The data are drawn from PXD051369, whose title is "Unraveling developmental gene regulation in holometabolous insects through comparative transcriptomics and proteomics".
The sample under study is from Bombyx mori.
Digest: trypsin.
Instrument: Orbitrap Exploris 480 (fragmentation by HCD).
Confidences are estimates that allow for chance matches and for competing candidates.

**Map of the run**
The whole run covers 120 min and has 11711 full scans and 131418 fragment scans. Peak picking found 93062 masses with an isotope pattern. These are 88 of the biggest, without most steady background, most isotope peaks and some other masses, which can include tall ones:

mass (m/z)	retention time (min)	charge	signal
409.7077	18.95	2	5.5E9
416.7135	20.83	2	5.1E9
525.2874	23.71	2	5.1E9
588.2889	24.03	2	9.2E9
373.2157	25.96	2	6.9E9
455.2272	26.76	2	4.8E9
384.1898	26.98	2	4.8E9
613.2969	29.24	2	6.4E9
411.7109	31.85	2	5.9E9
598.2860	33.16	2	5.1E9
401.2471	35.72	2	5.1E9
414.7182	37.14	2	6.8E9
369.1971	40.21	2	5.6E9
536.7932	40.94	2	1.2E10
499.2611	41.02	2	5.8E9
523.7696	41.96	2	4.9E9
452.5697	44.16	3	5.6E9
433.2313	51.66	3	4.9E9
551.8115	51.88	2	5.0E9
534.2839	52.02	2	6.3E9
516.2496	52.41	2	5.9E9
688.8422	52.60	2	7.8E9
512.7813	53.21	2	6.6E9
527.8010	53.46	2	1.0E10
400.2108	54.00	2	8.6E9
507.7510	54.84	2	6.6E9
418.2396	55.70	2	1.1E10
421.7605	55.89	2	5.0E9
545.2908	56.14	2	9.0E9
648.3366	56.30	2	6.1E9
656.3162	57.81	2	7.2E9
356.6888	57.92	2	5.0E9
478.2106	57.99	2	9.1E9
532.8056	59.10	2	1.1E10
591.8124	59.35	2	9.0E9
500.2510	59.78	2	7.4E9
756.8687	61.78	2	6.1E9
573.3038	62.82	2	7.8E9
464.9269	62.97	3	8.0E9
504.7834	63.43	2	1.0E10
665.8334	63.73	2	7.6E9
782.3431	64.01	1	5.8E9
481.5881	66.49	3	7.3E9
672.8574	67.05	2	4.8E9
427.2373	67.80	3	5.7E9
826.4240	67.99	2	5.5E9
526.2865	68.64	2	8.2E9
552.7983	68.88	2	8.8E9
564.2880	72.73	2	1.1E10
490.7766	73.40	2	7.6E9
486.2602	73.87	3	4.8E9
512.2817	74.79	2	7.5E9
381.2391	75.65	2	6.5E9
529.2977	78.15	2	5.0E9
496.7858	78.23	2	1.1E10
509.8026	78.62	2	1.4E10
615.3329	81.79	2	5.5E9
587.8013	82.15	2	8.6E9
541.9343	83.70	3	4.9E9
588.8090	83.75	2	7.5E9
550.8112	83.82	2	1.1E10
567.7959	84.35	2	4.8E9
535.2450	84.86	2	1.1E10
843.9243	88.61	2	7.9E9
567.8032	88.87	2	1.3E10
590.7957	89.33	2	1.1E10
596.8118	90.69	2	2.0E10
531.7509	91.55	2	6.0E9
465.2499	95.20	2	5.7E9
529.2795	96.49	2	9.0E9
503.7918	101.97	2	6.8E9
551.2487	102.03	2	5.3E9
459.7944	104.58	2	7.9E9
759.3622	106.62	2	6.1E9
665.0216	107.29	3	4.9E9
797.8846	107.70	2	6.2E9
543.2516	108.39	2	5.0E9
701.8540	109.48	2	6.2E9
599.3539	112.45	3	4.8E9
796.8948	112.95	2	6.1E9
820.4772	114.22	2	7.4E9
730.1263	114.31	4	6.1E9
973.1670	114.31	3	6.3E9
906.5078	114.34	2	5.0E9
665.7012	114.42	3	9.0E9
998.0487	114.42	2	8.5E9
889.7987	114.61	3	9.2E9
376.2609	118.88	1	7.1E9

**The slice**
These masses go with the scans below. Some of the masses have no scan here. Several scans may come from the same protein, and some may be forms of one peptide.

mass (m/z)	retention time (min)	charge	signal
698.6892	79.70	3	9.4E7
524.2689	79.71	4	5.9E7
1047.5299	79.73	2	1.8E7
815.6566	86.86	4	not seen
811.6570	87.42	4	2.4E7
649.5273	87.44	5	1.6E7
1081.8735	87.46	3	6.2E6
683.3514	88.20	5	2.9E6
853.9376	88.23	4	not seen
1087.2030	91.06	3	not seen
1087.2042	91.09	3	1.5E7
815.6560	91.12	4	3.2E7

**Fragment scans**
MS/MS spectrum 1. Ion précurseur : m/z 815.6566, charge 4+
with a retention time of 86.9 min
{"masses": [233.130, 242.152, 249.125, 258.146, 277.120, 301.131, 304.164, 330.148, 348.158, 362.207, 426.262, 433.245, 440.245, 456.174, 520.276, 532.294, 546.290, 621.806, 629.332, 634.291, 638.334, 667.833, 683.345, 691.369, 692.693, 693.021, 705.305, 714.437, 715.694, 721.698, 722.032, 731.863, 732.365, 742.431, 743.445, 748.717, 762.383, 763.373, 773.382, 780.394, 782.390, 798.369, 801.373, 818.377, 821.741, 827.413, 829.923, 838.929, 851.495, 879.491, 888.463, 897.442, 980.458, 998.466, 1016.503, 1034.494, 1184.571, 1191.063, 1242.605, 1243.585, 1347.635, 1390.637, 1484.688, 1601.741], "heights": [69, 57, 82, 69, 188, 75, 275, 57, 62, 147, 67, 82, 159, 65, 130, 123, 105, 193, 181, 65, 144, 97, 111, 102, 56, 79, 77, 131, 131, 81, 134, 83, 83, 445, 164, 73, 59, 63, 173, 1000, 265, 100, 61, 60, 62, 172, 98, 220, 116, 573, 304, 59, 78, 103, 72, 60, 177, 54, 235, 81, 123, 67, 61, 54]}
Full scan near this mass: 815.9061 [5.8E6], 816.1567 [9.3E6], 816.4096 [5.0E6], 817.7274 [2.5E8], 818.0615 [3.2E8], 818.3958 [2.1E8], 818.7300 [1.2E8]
Peak annotations: [(362.207, "y3 +SQK"), (433.245, "y4 +A"), (520.276, "y5 +S"), (683.345, "y6 +Y"), (780.394, "y7 +P"), (998.466, "y8 +W(diox)"), (1184.571, "y10 +SV"), (1347.635, "y11 +Y"), (1484.688, "y12 +H"), (1191.063, "y20^2"), (532.294, "b4"), (742.431, "b6 +PL"), (879.491, "b7 +H"), (440.245, "b7^2"), (546.290, "b9^2 +PD"), (667.833, "b11^2 +QD"), (731.863, "b12^2 +Q"), (782.390, "b13^2 +T"), (838.929, "b14^2 +L"), (888.463, "b15^2 +V"), (638.334, "b16^3 +H"), (692.693, "b17^3 +Y"), (721.698, "b18^3 +S"), (827.413, "b20^3 +VW(diox)"), (258.146, "y2-NH3"), (762.383, "y7-H2O"), (763.373, "y7-NH3"), (980.458, "y8-H2O"), (773.382, "b13-H2O^2"), (829.923, "b14-H2O^2"), (714.437, "a6"), (851.495, "a7"), (301.131, "internal HY"), (330.148, "internal PYS-H2O"), (348.158, "internal PYS"), (456.174, "internal PDQD"), (634.291, "internal PYSASQ"), (722.032, "b18^3 isotope"), (732.365, "b12^2 isotope")]
Suggested sequence: FRVEPLHPDQDQTLVHYSVW(diox)PYSASQK
P(correct): 90%

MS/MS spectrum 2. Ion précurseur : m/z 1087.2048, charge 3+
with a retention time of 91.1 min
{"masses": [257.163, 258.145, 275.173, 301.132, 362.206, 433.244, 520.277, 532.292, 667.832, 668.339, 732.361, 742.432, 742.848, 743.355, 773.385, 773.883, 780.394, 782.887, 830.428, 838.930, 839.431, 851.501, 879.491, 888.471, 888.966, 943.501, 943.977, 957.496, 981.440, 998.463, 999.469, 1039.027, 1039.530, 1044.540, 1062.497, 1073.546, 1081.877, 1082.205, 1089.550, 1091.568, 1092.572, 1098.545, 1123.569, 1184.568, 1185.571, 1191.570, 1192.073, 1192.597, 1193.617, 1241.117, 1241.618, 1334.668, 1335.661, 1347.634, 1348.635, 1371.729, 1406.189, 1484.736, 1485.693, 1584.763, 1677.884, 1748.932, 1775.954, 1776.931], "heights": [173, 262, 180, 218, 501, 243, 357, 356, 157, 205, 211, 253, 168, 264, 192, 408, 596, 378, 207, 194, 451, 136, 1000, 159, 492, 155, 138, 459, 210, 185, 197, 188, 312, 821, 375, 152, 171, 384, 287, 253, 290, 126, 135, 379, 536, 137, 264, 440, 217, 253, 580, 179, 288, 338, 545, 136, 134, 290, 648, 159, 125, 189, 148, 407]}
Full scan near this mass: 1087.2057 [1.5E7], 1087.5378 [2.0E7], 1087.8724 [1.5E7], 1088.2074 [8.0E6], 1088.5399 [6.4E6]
Same neutral mass as scan 1, in a different charge state, but 4 min later. Shared peaks include that scan's b15^2, y3, y4, y5, y7, y8, y10 and y11.
Peak annotations: [(275.173, "y2 +QK"), (362.206, "y3 +S"), (433.244, "y4 +A"), (520.277, "y5 +S"), (780.394, "y7 +PY"), (998.463, "y8 +W(diox)"), (1184.568, "y10 +SV"), (1347.634, "y11 +Y"), (742.848, "y12^2 +H"), (532.292, "b4"), (742.432, "b6 +PL"), (879.491, "b7 +H"), (1091.568, "b9 +PD"), (1334.668, "b11 +QD"), (667.832, "b11^2"), (838.930, "b14^2 +QTL"), (888.471, "b15^2 +V"), (257.163, "y2-H2O"), (258.145, "y2-NH3"), (981.440, "y8-NH3"), (773.385, "b13-H2O^2"), (851.501, "a7"), (668.339, "b11^2 isotope"), (743.355, "y12^2 isotope"), (999.469, "y8 isotope"), (1092.572, "b9 isotope"), (1185.571, "y10 isotope"), (1335.661, "b11 isotope"), (1348.635, "y11 isotope")]
Suggested sequence: FRVEPLHPDQDQTLVHYSVW(diox)PYSASQK
P(correct): 90%

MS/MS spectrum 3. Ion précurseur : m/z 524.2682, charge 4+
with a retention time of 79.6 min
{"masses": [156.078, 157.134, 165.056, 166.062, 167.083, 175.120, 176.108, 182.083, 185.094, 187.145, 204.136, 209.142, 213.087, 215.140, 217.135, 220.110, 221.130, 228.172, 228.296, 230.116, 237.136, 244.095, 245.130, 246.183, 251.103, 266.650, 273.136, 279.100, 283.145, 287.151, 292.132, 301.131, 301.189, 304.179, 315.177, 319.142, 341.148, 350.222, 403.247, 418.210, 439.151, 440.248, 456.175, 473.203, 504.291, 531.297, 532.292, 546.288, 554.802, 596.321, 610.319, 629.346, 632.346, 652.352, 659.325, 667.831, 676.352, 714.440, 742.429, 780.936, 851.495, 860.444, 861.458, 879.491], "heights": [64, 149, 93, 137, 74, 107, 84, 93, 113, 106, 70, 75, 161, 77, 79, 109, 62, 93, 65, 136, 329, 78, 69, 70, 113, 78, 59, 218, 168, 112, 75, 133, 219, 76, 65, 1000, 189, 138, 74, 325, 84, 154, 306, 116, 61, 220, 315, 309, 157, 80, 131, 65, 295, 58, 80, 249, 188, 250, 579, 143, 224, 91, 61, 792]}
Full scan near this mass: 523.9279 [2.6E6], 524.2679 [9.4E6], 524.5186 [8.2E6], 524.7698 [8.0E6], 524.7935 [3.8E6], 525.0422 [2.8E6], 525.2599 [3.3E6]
Relative to scan 2, this peptide measures about 1165.55 Da lighter. The peaks in common include scan 2's b4, b6, b7 and b11^2. Shifted by that mass: scan 2's y11 to 182.083 (y1 here).
Peak annotations: [(182.083, "y1 +Y"), (319.142, "y2 +H"), (418.210, "y3 +V"), (531.297, "y4 +L"), (632.346, "y5 +T"), (304.179, "b2 +FR"), (403.247, "b3 +V"), (532.292, "b4 +E"), (266.650, "b4^2"), (629.346, "b5 +P"), (315.177, "b5^2"), (742.429, "b6 +L"), (879.491, "b7 +H"), (440.248, "b7^2"), (546.288, "b9^2 +PD"), (610.319, "b10^2 +Q"), (667.831, "b11^2 +D"), (301.131, "y2-H2O"), (287.151, "b2-NH3"), (659.325, "b11-NH3^2"), (714.440, "a6"), (851.495, "a7"), (185.094, "internal PD-CO"), (187.145, "internal TL-CO"), (209.142, "internal VH-CO"), (213.087, "internal PD"), (215.140, "internal TL"), (230.116, "internal QT"), (237.136, "internal VH"), (244.095, "internal DQ"), (341.148, "internal PDQ"), (350.222, "internal LVH"), (456.175, "internal PDQD"), (473.203, "internal QDQT")]
Suggested sequence: FRVEPLHPDQDQTLVHY
P(correct): 99%

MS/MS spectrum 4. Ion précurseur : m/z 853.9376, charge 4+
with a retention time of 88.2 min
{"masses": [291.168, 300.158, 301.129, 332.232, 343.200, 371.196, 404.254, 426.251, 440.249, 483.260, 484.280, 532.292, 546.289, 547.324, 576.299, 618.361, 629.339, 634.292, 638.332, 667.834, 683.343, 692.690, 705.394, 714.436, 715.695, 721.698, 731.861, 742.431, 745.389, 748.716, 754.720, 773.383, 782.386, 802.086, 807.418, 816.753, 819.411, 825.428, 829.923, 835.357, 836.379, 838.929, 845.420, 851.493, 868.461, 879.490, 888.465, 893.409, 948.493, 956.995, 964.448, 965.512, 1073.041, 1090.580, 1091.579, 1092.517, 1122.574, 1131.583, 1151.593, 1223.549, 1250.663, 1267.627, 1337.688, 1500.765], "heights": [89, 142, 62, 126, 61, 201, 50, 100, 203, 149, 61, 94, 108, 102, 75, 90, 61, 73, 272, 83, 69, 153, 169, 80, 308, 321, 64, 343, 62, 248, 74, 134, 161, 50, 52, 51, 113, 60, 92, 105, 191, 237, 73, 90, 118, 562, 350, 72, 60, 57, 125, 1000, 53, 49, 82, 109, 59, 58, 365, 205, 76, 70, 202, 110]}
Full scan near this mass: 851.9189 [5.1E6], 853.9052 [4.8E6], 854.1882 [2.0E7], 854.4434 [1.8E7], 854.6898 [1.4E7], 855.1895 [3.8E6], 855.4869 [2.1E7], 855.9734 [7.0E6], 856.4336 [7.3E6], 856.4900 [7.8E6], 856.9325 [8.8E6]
Relative to scan 3, the neutral mass is about 1318.68 Da heavier. The peaks in common include scan 3's b4, b6, b7, b7^2, b9^2 and b11^2. Moved by the same mass: scan 3's y1 to 1500.765 (y12 here).
Peak annotations: [(332.232, "y2 +K(cam)K"), (547.324, "y4 +SQ"), (618.361, "y5 +A"), (705.394, "y6 +S"), (868.461, "y7 +Y"), (965.512, "y8 +P"), (483.260, "y8^2"), (1151.593, "y9 +W"), (576.299, "y9^2"), (1250.663, "y10 +V"), (1337.688, "y11 +S"), (1500.765, "y12 +Y"), (819.411, "y13^2 +H"), (1267.627, "y21^2"), (845.420, "y21^3"), (532.292, "b4"), (742.431, "b6 +PL"), (879.490, "b7 +H"), (440.249, "b7^2"), (1091.579, "b9 +PD"), (546.289, "b9^2"), (667.834, "b11^2 +QD"), (731.861, "b12^2 +Q"), (782.386, "b13^2 +T"), (838.929, "b14^2 +L"), (888.465, "b15^2 +V"), (956.995, "b16^2 +H"), (638.332, "b16^3"), (692.690, "b17^3 +Y"), (721.698, "b18^3 +S"), (1131.583, "b19^2 +V"), (754.720, "b19^3"), (816.753, "b20^3 +W"), (948.493, "y8-NH3"), (773.383, "b13-H2O^2"), (829.923, "b14-H2O^2"), (1073.041, "b18-H2O^2"), (1122.574, "b19-H2O^2"), (714.436, "a6"), (851.493, "a7"), (301.129, "internal HY"), (343.200, "internal QTL"), (634.292, "internal PYSASQ")]
Suggested sequence: FRVEPLHPDQDQTLVHYSVWPYSASQK(cam)K
P(correct): 70%
Competing matches: FRVEPLHPDQDQTLVHYSVWPYSASQKK(cam) (5%); anything else (25%)
These differ only in where the modification sits.

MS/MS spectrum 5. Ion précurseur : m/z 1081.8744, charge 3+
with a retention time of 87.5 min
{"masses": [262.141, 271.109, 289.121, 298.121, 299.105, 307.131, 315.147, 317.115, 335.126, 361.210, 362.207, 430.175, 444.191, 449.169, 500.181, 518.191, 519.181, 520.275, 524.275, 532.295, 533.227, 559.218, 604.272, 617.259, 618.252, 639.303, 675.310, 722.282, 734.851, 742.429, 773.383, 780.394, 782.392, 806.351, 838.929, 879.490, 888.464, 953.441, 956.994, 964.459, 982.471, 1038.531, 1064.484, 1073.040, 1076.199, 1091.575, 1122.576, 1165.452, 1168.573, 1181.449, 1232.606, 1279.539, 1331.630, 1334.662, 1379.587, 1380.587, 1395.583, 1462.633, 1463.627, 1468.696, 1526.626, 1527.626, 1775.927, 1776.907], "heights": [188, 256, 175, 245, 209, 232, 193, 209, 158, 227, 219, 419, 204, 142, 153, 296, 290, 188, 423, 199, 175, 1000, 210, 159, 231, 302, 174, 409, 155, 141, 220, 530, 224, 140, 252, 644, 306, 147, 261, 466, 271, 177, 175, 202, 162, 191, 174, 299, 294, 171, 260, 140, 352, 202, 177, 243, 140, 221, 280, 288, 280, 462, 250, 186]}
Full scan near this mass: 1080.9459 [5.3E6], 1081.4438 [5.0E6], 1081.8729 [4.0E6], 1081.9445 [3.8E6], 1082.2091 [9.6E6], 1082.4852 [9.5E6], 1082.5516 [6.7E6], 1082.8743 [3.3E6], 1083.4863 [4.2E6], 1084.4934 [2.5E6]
Relative to scan 2, this peptide measures about 15.99 Da lighter. The peaks in common include scan 2's b7, b9, b11, b14^2, b15^2, y3, y5 and y7. Shifted by that mass, divided by the ion's charge: that scan's y8 to 982.471, y10 to 1168.573, y11 to 1331.630, y12^2 to 734.851.
Peak annotations: [(362.207, "y3 +SQK"), (520.275, "y5 +SA"), (780.394, "y7 +PY"), (982.471, "y8 +W(ox)"), (1168.573, "y10 +SV"), (1331.630, "y11 +Y"), (1468.696, "y12 +H"), (734.851, "y12^2"), (532.295, "b4"), (742.429, "b6 +PL"), (879.490, "b7 +H"), (1091.575, "b9 +PD"), (1334.662, "b11 +QD"), (782.392, "b13^2 +QT"), (838.929, "b14^2 +L"), (1775.927, "b15 +V"), (888.464, "b15^2"), (956.994, "b16^2 +H"), (1038.531, "b17^2 +Y"), (1232.606, "b20^2 +SVW(ox)"), (964.459, "y8-H2O"), (773.383, "b13-H2O^2"), (1073.040, "b18-H2O^2"), (1122.576, "b19-H2O^2"), (1076.199, "prec-NH3^3")]
Suggested sequence: FRVEPLHPDQDQTLVHYSVW(ox)PYSASQK
P(correct): 90%

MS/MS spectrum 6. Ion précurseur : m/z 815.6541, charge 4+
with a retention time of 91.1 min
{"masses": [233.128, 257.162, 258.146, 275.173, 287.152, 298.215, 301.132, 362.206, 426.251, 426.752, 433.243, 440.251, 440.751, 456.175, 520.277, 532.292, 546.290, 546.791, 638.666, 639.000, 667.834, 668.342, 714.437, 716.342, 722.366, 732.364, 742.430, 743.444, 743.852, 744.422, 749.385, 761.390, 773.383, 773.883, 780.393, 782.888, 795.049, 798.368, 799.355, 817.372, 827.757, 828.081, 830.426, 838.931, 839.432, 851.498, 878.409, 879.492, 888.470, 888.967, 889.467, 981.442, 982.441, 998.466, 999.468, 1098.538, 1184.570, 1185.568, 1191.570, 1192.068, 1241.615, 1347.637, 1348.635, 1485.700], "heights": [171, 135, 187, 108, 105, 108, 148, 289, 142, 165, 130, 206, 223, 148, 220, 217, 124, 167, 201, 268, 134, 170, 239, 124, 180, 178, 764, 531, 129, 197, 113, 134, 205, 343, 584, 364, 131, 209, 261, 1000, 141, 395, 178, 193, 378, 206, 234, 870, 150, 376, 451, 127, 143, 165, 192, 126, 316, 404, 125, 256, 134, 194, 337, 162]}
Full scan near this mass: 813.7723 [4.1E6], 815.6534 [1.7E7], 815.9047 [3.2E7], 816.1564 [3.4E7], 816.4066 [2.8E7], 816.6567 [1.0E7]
The same neutral mass as scan 2, at another charge and at about the same time. Recurring here: that scan's y2, y3, y4, y5, y7, y8, y10 and y11.
Peak annotations: [(275.173, "y2 +QK"), (362.206, "y3 +S"), (433.243, "y4 +A"), (520.277, "y5 +S"), (780.393, "y7 +PY"), (998.466, "y8 +W(diox)"), (1184.570, "y10 +SV"), (1347.637, "y11 +Y"), (532.292, "b4"), (742.430, "b6 +PL"), (879.492, "b7 +H"), (440.251, "b7^2"), (546.290, "b9^2 +PD"), (667.834, "b11^2 +QD"), (838.931, "b14^2 +QTL"), (888.470, "b15^2 +V"), (257.162, "y2-H2O"), (258.146, "y2-NH3"), (981.442, "y8-NH3"), (287.152, "b2-NH3"), (773.383, "b13-H2O^2"), (714.437, "a6"), (851.498, "a7"), (456.175, "internal PDQD"), (440.751, "b7^2 isotope"), (546.791, "b9^2 isotope"), (668.342, "b11^2 isotope"), (773.883, "b13-H2O^2 isotope"), (839.432, "b14^2 isotope"), (982.441, "y8-NH3 isotope"), (999.468, "y8 isotope"), (1185.568, "y10 isotope")]
Suggested sequence: FRVEPLHPDQDQTLVHYSVW(diox)PYSASQK
P(correct): 90%

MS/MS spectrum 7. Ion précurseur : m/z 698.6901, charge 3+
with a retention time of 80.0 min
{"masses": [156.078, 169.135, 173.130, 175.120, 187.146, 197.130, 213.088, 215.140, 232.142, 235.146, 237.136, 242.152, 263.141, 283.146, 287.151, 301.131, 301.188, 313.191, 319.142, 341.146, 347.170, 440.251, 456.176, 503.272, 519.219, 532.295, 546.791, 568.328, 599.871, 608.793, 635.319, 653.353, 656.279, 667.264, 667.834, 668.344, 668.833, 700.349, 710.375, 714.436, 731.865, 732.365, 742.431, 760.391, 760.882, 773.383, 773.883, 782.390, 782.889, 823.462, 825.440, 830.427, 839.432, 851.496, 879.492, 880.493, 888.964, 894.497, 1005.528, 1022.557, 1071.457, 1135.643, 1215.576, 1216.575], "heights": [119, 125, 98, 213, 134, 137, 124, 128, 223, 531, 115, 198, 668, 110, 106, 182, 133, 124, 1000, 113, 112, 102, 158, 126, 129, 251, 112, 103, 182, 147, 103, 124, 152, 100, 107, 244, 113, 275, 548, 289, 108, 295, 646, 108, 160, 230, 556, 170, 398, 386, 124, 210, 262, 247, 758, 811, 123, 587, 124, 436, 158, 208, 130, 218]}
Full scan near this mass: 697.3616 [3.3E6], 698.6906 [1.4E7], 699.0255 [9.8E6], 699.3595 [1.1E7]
The same neutral mass as scan 3, at another charge and at about the same time. Recurring here: scan 3's b4, b6, b7, b7^2, b11^2 and y2.
Peak annotations: [(319.142, "y2 +HY"), (1215.576, "y10"), (532.295, "b4"), (742.431, "b6 +PL"), (879.492, "b7 +H"), (440.251, "b7^2"), (667.834, "b11^2"), (731.865, "b12^2 +Q"), (782.390, "b13^2 +T"), (301.131, "y2-H2O"), (287.151, "b2-NH3"), (773.383, "b13-H2O^2"), (773.883, "b13-NH3^2"), (714.436, "a6"), (851.496, "a7"), (341.146, "internal PDQ"), (456.176, "internal PDQD"), (880.493, "b7 isotope")]
Suggested sequence: FRVEPLHPDQDQTLVHY
P(correct): 90%

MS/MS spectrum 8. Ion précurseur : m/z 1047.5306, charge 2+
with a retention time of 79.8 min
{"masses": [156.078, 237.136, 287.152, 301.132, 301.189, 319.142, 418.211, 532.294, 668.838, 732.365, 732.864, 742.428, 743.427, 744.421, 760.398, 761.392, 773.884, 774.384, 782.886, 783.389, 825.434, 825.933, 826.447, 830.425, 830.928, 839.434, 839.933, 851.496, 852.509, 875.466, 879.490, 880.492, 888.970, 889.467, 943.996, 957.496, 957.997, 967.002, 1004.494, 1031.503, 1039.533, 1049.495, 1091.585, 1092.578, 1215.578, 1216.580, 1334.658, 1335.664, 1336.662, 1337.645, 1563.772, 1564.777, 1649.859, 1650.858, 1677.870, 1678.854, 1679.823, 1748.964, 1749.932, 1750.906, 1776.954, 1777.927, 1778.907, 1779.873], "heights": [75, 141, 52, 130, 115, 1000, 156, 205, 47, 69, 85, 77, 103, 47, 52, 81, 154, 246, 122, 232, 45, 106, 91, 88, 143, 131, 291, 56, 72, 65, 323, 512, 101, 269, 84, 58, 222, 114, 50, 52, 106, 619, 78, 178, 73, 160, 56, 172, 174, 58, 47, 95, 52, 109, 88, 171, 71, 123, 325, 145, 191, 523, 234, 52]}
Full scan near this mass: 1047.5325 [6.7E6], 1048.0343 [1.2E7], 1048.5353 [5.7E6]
The same neutral mass as scan 7, at another charge and at about the same time. Recurring here: scan 7's b4, b6, b7, y2 and y10.
Peak annotations: [(319.142, "y2 +HY"), (418.211, "y3 +V"), (760.398, "y6 +QTL"), (1215.578, "y10"), (532.294, "b4"), (742.428, "b6 +PL"), (879.490, "b7 +H"), (1091.585, "b9 +PD"), (1334.658, "b11 +QD"), (1563.772, "b13 +QT"), (301.132, "y2-H2O"), (287.152, "b2-NH3"), (773.884, "b13-NH3^2"), (830.425, "b14-NH3^2"), (851.496, "a7"), (774.384, "b13-NH3^2 isotope"), (830.928, "b14-NH3^2 isotope")]
Suggested sequence: FRVEPLHPDQDQTLVHY
P(correct): 99%

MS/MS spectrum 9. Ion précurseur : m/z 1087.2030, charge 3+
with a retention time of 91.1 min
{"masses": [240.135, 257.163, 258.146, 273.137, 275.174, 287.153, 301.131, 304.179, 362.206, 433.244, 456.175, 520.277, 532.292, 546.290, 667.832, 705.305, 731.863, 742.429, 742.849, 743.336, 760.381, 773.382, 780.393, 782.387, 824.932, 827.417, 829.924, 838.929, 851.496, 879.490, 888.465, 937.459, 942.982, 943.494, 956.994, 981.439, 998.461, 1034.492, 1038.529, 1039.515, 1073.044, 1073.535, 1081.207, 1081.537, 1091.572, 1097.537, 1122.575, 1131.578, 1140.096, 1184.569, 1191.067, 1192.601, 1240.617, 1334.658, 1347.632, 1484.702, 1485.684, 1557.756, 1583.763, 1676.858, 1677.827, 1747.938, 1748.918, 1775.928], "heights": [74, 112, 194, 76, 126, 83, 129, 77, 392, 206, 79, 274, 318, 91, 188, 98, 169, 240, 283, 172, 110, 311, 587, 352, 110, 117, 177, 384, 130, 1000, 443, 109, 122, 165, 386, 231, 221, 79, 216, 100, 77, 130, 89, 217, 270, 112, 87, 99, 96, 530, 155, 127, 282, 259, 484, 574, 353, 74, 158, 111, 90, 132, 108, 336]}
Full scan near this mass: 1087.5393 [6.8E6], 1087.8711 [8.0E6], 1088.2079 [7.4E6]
Same neutral mass as scan 6, in a different charge state and at about the same time. Shared peaks include that scan's y2, y3, y4, y5, y7, y8, y10 and y11.
Peak annotations: [(275.174, "y2 +QK"), (362.206, "y3 +S"), (433.244, "y4 +A"), (520.277, "y5 +S"), (780.393, "y7 +PY"), (998.461, "y8 +W(diox)"), (1097.537, "y9 +V"), (1184.569, "y10 +S"), (1347.632, "y11 +Y"), (1484.702, "y12 +H"), (742.849, "y12^2"), (1583.763, "y13 +V"), (1191.067, "y20^2"), (304.179, "b2 +FR"), (532.292, "b4 +VE"), (742.429, "b6 +PL"), (879.490, "b7 +H"), (1091.572, "b9 +PD"), (546.290, "b9^2"), (1334.658, "b11 +QD"), (667.832, "b11^2"), (731.863, "b12^2 +Q"), (782.387, "b13^2 +T"), (1676.858, "b14 +L"), (838.929, "b14^2"), (1775.928, "b15 +V"), (888.465, "b15^2"), (956.994, "b16^2 +H"), (1038.529, "b17^2 +Y"), (1131.578, "b19^2 +SV"), (1240.617, "b20^2 +W(diox)"), (257.163, "y2-H2O"), (258.146, "y2-NH3"), (981.439, "y8-NH3"), (287.153, "b2-NH3"), (773.382, "b13-H2O^2"), (829.924, "b14-H2O^2"), (1073.044, "b18-H2O^2"), (1073.535, "b18-NH3^2"), (1122.575, "b19-H2O^2"), (851.496, "a7"), (1747.938, "a15"), (1081.207, "prec-H2O^3"), (1081.537, "prec-NH3^3"), (273.137, "internal HY-CO"), (301.131, "internal HY"), (456.175, "internal PDQD")]
Suggested sequence: FRVEPLHPDQDQTLVHYSVW(diox)PYSASQK
P(correct): 90%

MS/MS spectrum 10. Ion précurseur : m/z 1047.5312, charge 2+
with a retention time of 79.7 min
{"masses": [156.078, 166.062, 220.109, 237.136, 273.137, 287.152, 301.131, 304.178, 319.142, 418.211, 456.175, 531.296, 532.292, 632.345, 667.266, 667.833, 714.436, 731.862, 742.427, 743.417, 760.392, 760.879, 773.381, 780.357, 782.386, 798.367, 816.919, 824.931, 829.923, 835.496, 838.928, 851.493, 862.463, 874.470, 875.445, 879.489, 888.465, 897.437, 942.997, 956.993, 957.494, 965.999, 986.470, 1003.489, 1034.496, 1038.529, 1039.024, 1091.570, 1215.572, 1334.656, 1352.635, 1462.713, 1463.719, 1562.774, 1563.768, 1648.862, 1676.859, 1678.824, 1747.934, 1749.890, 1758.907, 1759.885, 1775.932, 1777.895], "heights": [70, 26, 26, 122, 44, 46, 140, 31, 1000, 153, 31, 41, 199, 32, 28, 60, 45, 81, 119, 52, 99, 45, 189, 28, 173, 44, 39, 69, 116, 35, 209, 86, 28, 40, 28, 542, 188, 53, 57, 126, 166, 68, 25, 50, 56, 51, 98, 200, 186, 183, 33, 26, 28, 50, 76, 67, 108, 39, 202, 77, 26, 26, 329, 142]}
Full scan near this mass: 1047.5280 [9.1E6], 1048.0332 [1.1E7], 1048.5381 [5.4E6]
Same neutral mass as scan 7, in a different charge state and at about the same time. Recurring here: that scan's b4, b6, b7, b11^2, b12^2, b13^2, y2 and y10.
Peak annotations: [(319.142, "y2 +HY"), (418.211, "y3 +V"), (531.296, "y4 +L"), (632.345, "y5 +T"), (1003.489, "y8 +QDQ"), (1215.572, "y10 +PD"), (1352.635, "y11 +H"), (1562.774, "y13 +PL"), (304.178, "b2 +FR"), (532.292, "b4 +VE"), (742.427, "b6 +PL"), (879.489, "b7 +H"), (1091.570, "b9 +PD"), (1334.656, "b11 +QD"), (667.833, "b11^2"), (1462.713, "b12 +Q"), (731.862, "b12^2"), (1563.768, "b13 +T"), (782.386, "b13^2"), (1676.859, "b14 +L"), (838.928, "b14^2"), (1775.932, "b15 +V"), (888.465, "b15^2"), (956.993, "b16^2 +H"), (301.131, "y2-H2O"), (986.470, "y8-NH3"), (287.152, "b2-NH3"), (862.463, "b7-NH3"), (773.381, "b13-H2O^2"), (829.923, "b14-H2O^2"), (1758.907, "b15-NH3"), (714.436, "a6"), (851.493, "a7"), (1648.862, "a14"), (1747.934, "a15"), (1038.529, "prec-H2O^2"), (1039.024, "prec-NH3^2"), (237.136, "internal VH"), (456.175, "internal PDQD"), (957.494, "b16^2 isotope"), (1463.719, "b12 isotope")]
Suggested sequence: FRVEPLHPDQDQTLVHY
P(correct): 99%

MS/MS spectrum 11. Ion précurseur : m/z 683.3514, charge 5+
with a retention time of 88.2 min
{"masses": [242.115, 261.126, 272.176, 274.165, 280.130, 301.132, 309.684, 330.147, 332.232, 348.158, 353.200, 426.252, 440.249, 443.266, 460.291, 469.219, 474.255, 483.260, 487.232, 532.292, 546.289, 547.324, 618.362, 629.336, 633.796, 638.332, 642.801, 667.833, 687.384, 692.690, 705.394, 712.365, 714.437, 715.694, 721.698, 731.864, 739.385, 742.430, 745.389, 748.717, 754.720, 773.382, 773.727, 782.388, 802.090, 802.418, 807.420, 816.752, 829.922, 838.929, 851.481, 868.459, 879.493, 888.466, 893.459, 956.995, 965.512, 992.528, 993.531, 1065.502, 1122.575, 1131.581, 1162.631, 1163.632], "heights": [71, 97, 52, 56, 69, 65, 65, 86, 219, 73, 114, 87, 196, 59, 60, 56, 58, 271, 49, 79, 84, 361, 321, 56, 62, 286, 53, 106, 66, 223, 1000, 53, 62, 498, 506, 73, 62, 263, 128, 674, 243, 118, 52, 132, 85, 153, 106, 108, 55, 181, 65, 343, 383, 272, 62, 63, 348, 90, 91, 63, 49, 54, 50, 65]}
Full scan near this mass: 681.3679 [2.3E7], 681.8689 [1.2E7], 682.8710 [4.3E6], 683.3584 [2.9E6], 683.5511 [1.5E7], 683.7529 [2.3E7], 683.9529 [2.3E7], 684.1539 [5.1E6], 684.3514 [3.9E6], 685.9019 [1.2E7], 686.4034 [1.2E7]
Relative to scan 7, the neutral mass is about 1318.67 Da heavier. Shared peaks include that scan's b4, b6, b7, b7^2, b11^2, b12^2 and b13^2.
Peak annotations: [(332.232, "y2 +K(cam)K"), (460.291, "y3 +Q"), (547.324, "y4 +S"), (274.165, "y4^2"), (618.362, "y5 +A"), (309.684, "y5^2"), (705.394, "y6 +S"), (353.200, "y6^2"), (868.459, "y7 +Y"), (965.512, "y8 +P"), (483.260, "y8^2"), (532.292, "b4"), (742.430, "b6 +PL"), (879.493, "b7 +H"), (440.249, "b7^2"), (546.289, "b9^2 +PD"), (667.833, "b11^2 +QD"), (731.864, "b12^2 +Q"), (782.388, "b13^2 +T"), (838.929, "b14^2 +L"), (888.466, "b15^2 +V"), (956.995, "b16^2 +H"), (638.332, "b16^3"), (692.690, "b17^3 +Y"), (721.698, "b18^3 +S"), (1131.581, "b19^2 +V"), (754.720, "b19^3"), (816.752, "b20^3 +W"), (443.266, "y3-NH3"), (687.384, "y6-H2O"), (474.255, "y8-H2O^2"), (773.382, "b13-H2O^2"), (829.922, "b14-H2O^2"), (1122.575, "b19-H2O^2"), (714.437, "a6"), (261.126, "internal PY"), (301.132, "internal HY"), (330.147, "internal PYS-H2O"), (348.158, "internal PYS"), (487.232, "internal VHYS")]
Suggested sequence: FRVEPLHPDQDQTLVHYSVWPYSASQK(cam)K
P(correct): 70%
Competing matches: FRVEPLHPDQDQTLVHYSVWPYSASQKK(cam) (5%); anything else (25%)
These differ only in where the modification sits.

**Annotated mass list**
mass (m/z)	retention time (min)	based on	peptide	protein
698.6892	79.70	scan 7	FRVEPLHPDQDQTLVHY	VG
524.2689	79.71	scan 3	FRVEPLHPDQDQTLVHY	VG
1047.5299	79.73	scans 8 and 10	FRVEPLHPDQDQTLVHY	VG
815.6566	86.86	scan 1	FRVEPLHPDQDQTLVHYSVW(diox)PYSASQK	VG
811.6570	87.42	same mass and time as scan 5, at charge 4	FRVEPLHPDQDQTLVHYSVW(ox)PYSASQK	VG
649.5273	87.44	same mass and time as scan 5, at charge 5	FRVEPLHPDQDQTLVHYSVW(ox)PYSASQK	VG
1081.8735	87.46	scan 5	FRVEPLHPDQDQTLVHYSVW(ox)PYSASQK	VG
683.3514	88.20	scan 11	FRVEPLHPDQDQTLVHYSVWPYSASQK(cam)K (uncertain)	VG, if the peptide is right
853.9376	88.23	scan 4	FRVEPLHPDQDQTLVHYSVWPYSASQK(cam)K (uncertain)	VG, if the peptide is right
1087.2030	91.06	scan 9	FRVEPLHPDQDQTLVHYSVW(diox)PYSASQK	VG
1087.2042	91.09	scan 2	FRVEPLHPDQDQTLVHYSVW(diox)PYSASQK	VG
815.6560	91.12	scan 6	FRVEPLHPDQDQTLVHYSVW(diox)PYSASQK	VG

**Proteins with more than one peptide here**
- Scans 1, 2, 3, 5, 6, 7, 8, 9 and 10: 2 peptides of Vitellogenin (VG, Q27309). These scans cover residues 1031-1057 of its 1782 residues. Scans 4 and 11 may belong here too.